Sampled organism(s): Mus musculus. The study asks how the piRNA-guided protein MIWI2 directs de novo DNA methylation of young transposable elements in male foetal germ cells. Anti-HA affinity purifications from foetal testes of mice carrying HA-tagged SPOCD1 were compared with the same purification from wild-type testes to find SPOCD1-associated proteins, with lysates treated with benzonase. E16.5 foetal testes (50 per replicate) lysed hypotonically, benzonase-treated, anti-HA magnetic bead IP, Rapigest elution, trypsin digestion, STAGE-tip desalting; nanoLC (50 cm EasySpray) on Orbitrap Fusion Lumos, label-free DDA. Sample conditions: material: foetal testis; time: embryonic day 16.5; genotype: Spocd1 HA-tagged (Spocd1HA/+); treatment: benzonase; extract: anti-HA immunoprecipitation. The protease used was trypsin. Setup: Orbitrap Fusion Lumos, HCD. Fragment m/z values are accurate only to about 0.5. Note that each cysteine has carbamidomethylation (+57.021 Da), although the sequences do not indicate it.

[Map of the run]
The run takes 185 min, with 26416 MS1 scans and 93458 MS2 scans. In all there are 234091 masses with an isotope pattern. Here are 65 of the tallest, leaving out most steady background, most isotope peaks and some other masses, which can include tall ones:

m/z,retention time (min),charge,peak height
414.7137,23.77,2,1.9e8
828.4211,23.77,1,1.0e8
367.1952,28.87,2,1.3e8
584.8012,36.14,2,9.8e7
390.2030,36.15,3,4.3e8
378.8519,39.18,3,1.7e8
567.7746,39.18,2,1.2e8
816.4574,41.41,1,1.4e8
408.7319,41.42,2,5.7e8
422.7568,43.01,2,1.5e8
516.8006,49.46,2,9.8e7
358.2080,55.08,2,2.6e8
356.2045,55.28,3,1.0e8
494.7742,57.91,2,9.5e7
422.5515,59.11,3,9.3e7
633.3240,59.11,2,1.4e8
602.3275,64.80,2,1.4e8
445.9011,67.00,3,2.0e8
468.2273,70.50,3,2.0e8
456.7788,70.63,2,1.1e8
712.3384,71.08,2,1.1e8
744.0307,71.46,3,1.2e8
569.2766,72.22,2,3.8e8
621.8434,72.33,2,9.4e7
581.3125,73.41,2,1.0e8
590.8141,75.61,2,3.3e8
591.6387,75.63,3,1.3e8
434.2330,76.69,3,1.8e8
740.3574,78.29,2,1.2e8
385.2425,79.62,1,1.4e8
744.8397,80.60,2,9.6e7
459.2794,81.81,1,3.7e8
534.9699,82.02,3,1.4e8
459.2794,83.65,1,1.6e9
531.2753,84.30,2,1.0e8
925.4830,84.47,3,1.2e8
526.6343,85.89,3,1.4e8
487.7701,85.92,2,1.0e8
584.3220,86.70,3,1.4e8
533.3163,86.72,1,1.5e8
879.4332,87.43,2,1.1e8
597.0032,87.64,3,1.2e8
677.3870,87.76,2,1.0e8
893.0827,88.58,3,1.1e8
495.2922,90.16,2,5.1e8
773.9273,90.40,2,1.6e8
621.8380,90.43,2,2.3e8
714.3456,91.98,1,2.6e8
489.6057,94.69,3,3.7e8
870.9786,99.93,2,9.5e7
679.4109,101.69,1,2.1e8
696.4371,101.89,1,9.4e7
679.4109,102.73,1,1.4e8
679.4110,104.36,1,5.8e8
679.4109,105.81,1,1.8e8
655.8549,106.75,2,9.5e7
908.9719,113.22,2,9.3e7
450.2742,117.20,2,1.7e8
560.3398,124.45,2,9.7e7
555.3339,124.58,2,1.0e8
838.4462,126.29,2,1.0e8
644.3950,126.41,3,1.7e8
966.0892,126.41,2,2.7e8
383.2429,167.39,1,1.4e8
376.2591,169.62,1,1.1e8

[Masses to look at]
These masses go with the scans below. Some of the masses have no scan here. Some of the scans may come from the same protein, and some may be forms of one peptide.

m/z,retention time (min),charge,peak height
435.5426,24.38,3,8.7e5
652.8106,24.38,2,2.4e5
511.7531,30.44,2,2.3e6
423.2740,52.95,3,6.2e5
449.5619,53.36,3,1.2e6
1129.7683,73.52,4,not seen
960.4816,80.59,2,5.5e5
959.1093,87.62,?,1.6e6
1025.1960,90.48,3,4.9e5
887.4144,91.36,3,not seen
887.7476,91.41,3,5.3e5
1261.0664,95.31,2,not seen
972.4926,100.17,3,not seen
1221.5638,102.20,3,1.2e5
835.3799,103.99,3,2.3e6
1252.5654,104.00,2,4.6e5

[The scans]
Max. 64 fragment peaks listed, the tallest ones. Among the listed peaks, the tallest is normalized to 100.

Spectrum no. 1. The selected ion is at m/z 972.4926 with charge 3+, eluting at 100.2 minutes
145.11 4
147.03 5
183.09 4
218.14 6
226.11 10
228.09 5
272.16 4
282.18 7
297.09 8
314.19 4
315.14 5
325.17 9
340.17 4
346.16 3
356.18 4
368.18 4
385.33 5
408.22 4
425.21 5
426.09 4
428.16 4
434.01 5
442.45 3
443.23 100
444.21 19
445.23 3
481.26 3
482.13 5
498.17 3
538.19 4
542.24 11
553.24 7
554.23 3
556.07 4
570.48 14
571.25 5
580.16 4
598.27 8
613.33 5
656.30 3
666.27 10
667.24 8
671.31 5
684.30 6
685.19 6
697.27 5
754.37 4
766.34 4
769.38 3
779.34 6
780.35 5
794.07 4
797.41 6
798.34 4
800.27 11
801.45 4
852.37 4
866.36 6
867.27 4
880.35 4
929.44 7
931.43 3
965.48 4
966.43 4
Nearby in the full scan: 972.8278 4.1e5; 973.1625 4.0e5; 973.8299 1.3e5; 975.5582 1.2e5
Ion assignments:
147.03	y1
218.14	y2
346.16	y3
443.23	y4
542.24	y5
671.31	y6
800.27	y7
929.44	y8
428.16	b4
613.33	b6
684.30	b7
797.41	b8
425.21	y4-H2O
183.09	b2-H2O
282.18	b3-H2O
666.27	b7-H2O
965.48	b10-H2O
570.48	y10++ or b12++
444.21	y4 M+1
801.45	y7 M+1
ID: LSVQGQAISVVGSQSTM[Oxidation]SPLEEEVPQAK - 0.90
Protein: Symplekin (Sympk, Q80X82)

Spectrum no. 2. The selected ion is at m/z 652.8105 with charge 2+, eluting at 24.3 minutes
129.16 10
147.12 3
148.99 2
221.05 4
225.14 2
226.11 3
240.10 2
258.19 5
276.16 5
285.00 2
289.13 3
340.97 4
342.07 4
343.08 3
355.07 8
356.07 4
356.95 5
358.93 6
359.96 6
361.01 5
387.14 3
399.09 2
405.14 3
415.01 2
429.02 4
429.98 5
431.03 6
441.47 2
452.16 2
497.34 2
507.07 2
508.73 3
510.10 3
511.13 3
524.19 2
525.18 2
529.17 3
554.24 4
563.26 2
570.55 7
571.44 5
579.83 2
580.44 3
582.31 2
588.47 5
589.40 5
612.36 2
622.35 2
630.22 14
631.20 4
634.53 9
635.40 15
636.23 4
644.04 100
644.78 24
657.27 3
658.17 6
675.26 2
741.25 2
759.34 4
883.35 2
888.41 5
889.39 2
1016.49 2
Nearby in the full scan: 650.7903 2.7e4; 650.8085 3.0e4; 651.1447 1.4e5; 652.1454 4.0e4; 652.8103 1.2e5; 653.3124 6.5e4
Ion assignments:
147.12	y1
276.16	y2
405.14	y3
630.22	y5
759.34	y6
888.41	y7
1016.49	y8
289.13	b2
675.26	b5
129.16	y1-H2O
258.19	y2-H2O
387.14	y3-H2O
612.36	y5-H2O
529.17	b4-NH3
657.27	b5-H2O
658.17	b5-NH3
644.04	parent-H2O++
644.78	parent-NH3++
631.20	y5 M+1
889.39	y7 M+1
ID: QCKEEPKEEK - 0.99
Protein: Symplekin (Sympk, Q80X82)

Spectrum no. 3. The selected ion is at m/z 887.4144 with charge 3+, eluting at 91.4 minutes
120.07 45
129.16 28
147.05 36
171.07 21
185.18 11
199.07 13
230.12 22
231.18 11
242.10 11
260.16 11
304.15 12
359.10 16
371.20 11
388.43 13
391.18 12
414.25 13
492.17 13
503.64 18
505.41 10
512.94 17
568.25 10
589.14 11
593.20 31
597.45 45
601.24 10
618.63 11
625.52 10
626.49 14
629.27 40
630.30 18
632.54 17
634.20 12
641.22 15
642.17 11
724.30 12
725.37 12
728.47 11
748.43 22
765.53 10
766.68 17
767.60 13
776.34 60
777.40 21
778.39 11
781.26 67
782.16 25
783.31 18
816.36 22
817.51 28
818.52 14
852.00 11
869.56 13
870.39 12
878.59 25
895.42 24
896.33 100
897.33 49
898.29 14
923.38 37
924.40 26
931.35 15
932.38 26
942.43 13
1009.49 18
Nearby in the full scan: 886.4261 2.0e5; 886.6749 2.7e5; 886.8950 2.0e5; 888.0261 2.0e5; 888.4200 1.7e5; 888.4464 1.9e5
Ion assignments:
304.15	y2
391.18	y3
492.17	y4
593.20	y5
724.30	y6
781.26	y7
896.33	y8
1009.49	y9
505.41	y9++
597.45	y11++
869.56	y16++
414.25	b4
629.27	b6
776.34	b7
923.38	b8
512.94	b9++
641.22	b11++
817.51	b15-H2O++
931.35	b17-H2O++
601.24	a6
895.42	a8
120.07	imm. F
630.30	b6 M+1
777.40	b7 M+1
782.16	y7 M+1
897.33	y8 M+1
924.40	b8 M+1
ID: RSVASQFFTQEEGPSIDGMTTSER - 0.99
Protein: Symplekin (Sympk, Q80X82)

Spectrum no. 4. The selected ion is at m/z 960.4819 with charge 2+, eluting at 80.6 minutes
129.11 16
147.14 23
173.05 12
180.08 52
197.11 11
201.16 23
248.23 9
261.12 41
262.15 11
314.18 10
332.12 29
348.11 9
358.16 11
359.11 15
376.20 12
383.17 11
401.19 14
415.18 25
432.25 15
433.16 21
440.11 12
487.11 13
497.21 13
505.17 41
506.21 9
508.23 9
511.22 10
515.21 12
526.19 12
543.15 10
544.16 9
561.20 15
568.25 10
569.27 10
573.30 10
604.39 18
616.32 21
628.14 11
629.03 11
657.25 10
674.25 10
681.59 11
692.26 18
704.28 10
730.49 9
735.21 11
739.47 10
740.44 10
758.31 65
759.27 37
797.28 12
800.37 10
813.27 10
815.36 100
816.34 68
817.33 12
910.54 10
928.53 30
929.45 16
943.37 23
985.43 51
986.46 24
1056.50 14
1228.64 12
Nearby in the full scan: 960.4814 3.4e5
Ion assignments:
147.14	y1
248.23	y2
376.20	y3
505.17	y4
604.39	y5
758.31	y7
815.36	y8
928.53	y9
985.43	y10
1056.50	y11
1228.64	y13
261.12	b2
332.12	b3
433.16	b4
561.20	b5
692.26	b6
129.11	y1-H2O
358.16	y3-H2O
359.11	y3-NH3
314.18	b3-H2O
415.18	b4-H2O
543.15	b5-H2O
674.25	b6-H2O
506.21	y4 M+1
759.27	y7 M+1
816.34	y8 M+1
929.45	y9 M+1
986.46	y10 M+1
ID: LM[Oxidation]ATQMTAAGLGPGVEQTK - 0.99
Protein: Symplekin (Sympk, Q80X82)

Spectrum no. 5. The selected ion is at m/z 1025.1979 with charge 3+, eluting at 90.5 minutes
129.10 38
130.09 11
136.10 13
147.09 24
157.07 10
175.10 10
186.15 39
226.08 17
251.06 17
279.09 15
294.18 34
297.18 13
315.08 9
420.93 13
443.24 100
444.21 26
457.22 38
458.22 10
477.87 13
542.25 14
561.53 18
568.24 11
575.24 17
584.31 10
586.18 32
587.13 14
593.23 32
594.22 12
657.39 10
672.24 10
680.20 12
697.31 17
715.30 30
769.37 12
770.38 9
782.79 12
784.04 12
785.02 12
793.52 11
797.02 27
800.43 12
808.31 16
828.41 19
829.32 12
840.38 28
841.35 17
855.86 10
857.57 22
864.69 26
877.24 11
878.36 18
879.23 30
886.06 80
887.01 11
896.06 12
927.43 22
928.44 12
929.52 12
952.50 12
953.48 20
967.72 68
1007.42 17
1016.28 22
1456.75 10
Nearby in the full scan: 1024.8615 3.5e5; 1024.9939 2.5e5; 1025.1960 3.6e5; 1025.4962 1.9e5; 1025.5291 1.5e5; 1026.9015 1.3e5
Ion assignments:
147.09	y1
443.24	y4
542.25	y5
800.43	y7
929.52	y8
1016.28	y19++
584.31	b5
769.37	b7
840.38	b8
420.93	b8++
953.48	b9
1456.75	y13-H2O
129.10	a1 or y1-H2O
444.21	y4 M+1
841.35	b8 M+1
ID: RLSVQGQAISVVGSQSTM[Oxidation]SPLEEEVPQAK at M+2 - 0.85
Protein: Symplekin (Sympk, Q80X82)

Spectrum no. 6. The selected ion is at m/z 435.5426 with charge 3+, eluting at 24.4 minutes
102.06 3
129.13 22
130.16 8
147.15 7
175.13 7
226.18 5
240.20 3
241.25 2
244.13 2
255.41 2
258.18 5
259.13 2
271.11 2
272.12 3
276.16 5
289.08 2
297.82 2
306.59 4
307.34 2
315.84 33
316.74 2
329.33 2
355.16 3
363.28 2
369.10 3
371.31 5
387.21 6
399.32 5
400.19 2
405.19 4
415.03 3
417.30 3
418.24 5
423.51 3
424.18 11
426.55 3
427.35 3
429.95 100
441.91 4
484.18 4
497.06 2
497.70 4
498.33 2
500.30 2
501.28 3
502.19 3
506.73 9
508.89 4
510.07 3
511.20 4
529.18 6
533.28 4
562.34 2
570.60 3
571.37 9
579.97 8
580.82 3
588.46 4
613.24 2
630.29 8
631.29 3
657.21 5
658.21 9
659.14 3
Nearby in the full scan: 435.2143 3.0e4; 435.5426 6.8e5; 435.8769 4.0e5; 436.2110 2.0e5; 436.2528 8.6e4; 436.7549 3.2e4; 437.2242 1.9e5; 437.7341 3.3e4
Same neutral mass as scan 2, at another charge and at about the same time. Recurring here: that scan's b2, y1, y2, y3 and y5.
Ion assignments:
147.15	y1
276.16	y2
405.19	y3
533.28	y4
630.29	y5
315.84	y5++
289.08	b2
417.30	b3
129.13	y1-H2O
658.21	b5-NH3
506.73	b8-NH3++ or b8-H2O++
579.97	b9++ or y9-H2O++
429.95	parent-H2O+++
631.29	y5 M+1
659.14	b5-NH3 M+1
ID: QCKEEPKEEK - 0.99
Protein: Symplekin (Sympk, Q80X82)

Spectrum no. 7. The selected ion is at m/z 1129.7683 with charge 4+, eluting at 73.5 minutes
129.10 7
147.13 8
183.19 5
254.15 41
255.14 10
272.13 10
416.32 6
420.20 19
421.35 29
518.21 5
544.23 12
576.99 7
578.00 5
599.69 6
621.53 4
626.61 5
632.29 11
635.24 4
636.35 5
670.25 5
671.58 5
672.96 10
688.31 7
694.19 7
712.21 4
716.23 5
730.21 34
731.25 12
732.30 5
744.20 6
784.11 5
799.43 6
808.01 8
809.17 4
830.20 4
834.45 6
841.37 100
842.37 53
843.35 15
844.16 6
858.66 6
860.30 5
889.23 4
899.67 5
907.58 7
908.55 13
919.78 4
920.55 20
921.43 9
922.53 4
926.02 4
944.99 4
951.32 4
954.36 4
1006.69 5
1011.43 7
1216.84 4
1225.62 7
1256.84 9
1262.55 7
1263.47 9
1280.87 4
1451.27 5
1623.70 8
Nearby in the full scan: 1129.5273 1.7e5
Ion assignments:
147.13	y1
834.45	y14++
1225.62	y21++
920.55	b9
129.10	y1-H2O
921.43	b9 M+1
ID: SGTAHEYSSCPDDAIFQSLARAYSSFNPVMSDPNRPPCRK - 0.60
Protein: Carboxypeptidase E (Cpe, Q00493), if the peptide is right

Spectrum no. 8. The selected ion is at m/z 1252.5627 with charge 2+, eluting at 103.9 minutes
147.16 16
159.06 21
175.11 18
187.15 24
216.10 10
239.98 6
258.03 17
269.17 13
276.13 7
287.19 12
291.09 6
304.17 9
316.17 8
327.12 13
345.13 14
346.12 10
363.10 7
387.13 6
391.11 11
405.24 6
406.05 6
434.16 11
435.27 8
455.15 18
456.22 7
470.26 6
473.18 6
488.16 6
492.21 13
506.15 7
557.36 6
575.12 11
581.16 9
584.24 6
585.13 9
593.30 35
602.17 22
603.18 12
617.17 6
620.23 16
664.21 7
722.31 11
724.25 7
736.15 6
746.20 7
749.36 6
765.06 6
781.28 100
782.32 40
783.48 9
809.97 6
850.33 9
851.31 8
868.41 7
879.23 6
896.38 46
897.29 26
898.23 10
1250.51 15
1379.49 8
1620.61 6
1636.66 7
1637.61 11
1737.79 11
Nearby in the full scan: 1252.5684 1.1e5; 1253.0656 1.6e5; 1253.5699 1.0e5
Relative to scan 3, the neutral mass is about 156.11 Da lighter. The peaks in common include that scan's y2, y3, y4, y5, y6, y7 and y8. Moved by the same mass: that scan's b4 to 258.03 (b3 here), b6 to 473.18 (b5 here), b7 to 620.23 (b6 here).
Ion assignments:
175.11	y1
304.17	y2
391.11	y3
492.21	y4
593.30	y5
724.25	y6
781.28	y7
896.38	y8
1250.51	y12
1379.49	y13
1636.66	y15
1737.79	y16
187.15	b2
258.03	b3
345.13	b4
473.18	b5
620.23	b6
868.41	b8
287.19	y2-NH3
879.23	y8-NH3
809.97	y15-H2O++
239.98	b3-H2O
327.12	b4-H2O
455.15	b5-H2O
602.17	b6-H2O
749.36	b7-H2O
850.33	b8-H2O
159.06	a2
782.32	y7 M+1
897.29	y8 M+1
ID: SVASQFFTQEEGPSIDGMTTSER - 0.99
Protein: Symplekin (Sympk, Q80X82)

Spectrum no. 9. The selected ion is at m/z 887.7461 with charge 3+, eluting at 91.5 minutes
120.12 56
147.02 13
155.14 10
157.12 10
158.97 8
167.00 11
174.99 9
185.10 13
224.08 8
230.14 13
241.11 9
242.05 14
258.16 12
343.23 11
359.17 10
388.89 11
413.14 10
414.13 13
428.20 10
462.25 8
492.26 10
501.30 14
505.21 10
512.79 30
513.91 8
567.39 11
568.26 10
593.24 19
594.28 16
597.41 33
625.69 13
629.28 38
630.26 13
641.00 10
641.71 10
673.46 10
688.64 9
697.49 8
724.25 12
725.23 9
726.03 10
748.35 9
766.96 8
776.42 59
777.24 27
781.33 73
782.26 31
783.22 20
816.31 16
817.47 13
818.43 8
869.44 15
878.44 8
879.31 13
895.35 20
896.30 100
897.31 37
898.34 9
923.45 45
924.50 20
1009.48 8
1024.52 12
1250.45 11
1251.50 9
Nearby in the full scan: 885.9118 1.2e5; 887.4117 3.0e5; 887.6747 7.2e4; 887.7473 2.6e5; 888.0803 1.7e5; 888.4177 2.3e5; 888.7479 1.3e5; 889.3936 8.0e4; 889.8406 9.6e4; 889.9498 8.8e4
Ion assignments:
174.99	y1
492.26	y4
593.24	y5
724.25	y6
781.33	y7
896.30	y8
1009.48	y9
505.21	y9++
597.41	y11++
1250.45	y12
625.69	y12++
869.44	y16++
343.23	b3
414.13	b4
501.30	b5
629.28	b6
776.42	b7
388.89	b7++
923.45	b8
462.25	b8++
1024.52	b9
512.79	b9++
157.12	y1-H2O
878.44	y8-H2O
879.31	y8-NH3
748.35	a7
120.12	imm. F
630.26	b6 M+1
777.24	b7 M+1
782.26	y7 M+1
897.31	y8 M+1
924.50	b8 M+1
1251.50	y12 M+1
ID: RSVASQFFTQEEGPSIDGMTTSER at M+1 - 0.99
Protein: Symplekin (Sympk, Q80X82)

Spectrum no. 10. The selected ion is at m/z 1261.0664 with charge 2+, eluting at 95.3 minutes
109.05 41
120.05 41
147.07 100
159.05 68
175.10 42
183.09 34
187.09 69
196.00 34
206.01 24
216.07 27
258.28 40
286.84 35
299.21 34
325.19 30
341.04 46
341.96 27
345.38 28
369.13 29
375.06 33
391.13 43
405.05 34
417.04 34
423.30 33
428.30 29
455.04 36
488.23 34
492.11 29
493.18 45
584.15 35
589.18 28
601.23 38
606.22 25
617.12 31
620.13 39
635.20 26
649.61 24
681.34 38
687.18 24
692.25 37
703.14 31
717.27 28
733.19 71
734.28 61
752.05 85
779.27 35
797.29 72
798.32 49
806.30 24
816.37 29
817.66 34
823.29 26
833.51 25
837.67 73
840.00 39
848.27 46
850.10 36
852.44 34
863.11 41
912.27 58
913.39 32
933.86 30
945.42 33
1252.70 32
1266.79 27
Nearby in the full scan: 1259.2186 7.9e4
Ion assignments:
175.10	y1
391.13	y3
492.11	y4
797.29	y7
912.27	y8
187.09	b2
620.13	b6
159.05	a2
120.05	imm. F
913.39	y8 M+1
ID: SVASQFFTQEEGPSIDGM[Oxidation]TTSER at M+1 - 0.90
Protein: Symplekin (Sympk, Q80X82)

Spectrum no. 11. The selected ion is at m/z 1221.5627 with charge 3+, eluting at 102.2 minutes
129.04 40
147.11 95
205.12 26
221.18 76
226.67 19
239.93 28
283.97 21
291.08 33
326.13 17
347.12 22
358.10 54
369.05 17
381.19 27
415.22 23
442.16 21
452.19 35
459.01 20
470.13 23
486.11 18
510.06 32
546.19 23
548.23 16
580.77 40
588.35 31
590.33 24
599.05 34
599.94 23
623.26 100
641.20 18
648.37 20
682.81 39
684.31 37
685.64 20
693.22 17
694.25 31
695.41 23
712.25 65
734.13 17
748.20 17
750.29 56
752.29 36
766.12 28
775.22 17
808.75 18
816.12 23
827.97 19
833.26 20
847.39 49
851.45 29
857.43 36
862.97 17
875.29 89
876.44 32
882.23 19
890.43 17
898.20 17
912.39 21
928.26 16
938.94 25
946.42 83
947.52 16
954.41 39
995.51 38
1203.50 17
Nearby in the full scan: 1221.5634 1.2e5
Ion assignments:
147.11	y1
358.10	y3
546.19	y5
693.22	y6
347.12	y6++
750.29	y7
954.41	y9
510.06	b5
946.42	b19++
129.04	y1-H2O
442.16	y4-NH3
221.18	a2
ID: TFGGFGSSSFGEQKPAGTFSSGGGSVASQGFGFSTPNK at M+1 - 0.50; alternatively TFGGFGSSSFGEQ[Deamidated]KPAGTFSSGGGSVASQGFGFSTPNK - 0.20; alternatively TFGGFGSSSFGEQKPAGTFSSGGGSVASQ[Deamidated]GFGFSTPNK - 0.10
Protein: Nuclear pore complex protein Nup214 (Nup214, Q80U93), if the peptide is right

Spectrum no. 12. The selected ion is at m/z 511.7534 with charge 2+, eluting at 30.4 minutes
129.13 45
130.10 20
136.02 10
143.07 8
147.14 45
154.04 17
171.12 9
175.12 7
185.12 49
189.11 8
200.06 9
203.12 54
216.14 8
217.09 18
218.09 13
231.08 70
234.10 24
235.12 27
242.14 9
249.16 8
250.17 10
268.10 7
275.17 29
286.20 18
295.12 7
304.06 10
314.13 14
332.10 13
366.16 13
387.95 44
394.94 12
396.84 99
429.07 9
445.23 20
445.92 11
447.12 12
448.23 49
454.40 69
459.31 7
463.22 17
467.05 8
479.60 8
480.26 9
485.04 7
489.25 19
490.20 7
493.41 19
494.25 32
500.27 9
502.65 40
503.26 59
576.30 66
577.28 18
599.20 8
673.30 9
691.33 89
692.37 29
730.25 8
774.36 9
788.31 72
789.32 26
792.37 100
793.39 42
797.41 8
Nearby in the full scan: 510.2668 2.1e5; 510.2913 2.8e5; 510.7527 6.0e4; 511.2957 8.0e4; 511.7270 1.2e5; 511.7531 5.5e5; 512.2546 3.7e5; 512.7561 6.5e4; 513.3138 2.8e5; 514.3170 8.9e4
Ion assignments:
147.14	y1
275.17	y2
489.25	y4
576.30	y5
691.33	y6
792.37	y7
396.84	y7++
454.40	y8++
231.08	b2
332.10	b3
447.12	b4
129.13	y1-H2O
673.30	y6-H2O
774.36	y7-H2O
314.13	b3-H2O
429.07	b4-H2O
730.25	b7-H2O
203.12	a2
304.06	a3
502.65	parent-H2O++
490.20	y4 M+1
577.28	y5 M+1
692.37	y6 M+1
793.39	y7 M+1
ID: DDTDSTLKK - 0.99
Protein: Symplekin (Sympk, Q80X82)

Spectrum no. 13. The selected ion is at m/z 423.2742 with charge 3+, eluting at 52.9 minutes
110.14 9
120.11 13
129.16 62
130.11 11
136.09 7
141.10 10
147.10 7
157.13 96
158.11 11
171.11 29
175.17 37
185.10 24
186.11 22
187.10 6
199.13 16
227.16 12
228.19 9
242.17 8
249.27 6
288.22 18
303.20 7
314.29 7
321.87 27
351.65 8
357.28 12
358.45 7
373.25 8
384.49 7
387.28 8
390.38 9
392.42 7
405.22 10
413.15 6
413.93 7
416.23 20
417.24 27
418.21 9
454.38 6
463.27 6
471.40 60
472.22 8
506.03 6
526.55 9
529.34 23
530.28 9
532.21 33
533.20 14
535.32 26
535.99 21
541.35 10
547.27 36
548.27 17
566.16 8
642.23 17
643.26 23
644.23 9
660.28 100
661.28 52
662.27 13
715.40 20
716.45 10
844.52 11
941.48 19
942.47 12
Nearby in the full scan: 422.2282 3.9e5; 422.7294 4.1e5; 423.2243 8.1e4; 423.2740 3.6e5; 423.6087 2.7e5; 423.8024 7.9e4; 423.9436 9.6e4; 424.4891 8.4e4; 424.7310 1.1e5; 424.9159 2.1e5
Ion assignments:
175.17	y1
303.20	y2
416.23	y3
529.34	y4
715.40	y6
844.52	y7
941.48	y8
471.40	y8++
390.38	y10+++
199.13	b2
547.27	b10++
157.13	y1-H2O
413.93	y7-H2O++
171.11	a2
535.32	y9++ or b5-H2O
417.24	parent-H2O+++
530.28	y4 M+1
716.45	y6 M+1
942.47	y8 M+1
ID: VVKPESVLIKR - 0.99
Protein: Symplekin (Sympk, Q80X82)

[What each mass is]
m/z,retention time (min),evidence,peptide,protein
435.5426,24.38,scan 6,QCKEEPKEEK,Sympk
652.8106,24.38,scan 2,QCKEEPKEEK,Sympk
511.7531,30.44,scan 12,DDTDSTLKK,Sympk
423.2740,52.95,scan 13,VVKPESVLIKR,Sympk
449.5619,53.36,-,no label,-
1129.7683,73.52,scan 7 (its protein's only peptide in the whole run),SGTAHEYSSCPDDAIFQSLARAYSSFNPVMSDPNRPPCRK (uncertain),"Cpe, if the peptide is right (rests on one peptide)"
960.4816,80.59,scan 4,LM[Oxidation]ATQMTAAGLGPGVEQTK,Sympk
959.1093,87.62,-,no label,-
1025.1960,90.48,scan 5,RLSVQGQAISVVGSQSTM[Oxidation]SPLEEEVPQAK at M+2,Sympk
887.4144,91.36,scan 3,RSVASQFFTQEEGPSIDGMTTSER,Sympk
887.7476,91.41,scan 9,RSVASQFFTQEEGPSIDGMTTSER at M+1,Sympk
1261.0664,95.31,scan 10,SVASQFFTQEEGPSIDGM[Oxidation]TTSER at M+1,Sympk
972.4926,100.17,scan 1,LSVQGQAISVVGSQSTM[Oxidation]SPLEEEVPQAK,Sympk
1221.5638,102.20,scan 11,TFGGFGSSSFGEQKPAGTFSSGGGSVASQGFGFSTPNK at M+1 (uncertain),"Nup214, if the peptide is right"
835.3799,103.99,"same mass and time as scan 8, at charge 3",SVASQFFTQEEGPSIDGMTTSER,Sympk
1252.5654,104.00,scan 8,SVASQFFTQEEGPSIDGMTTSER,Sympk

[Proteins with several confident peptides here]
- Scans 1, 2, 3, 4, 5, 6, 8, 9, 10, 12 and 13: 8 peptides of Symplekin (Sympk, Q80X82). These scans cover residues 12-35, 351-359 and 452-520 of its 1288 residues.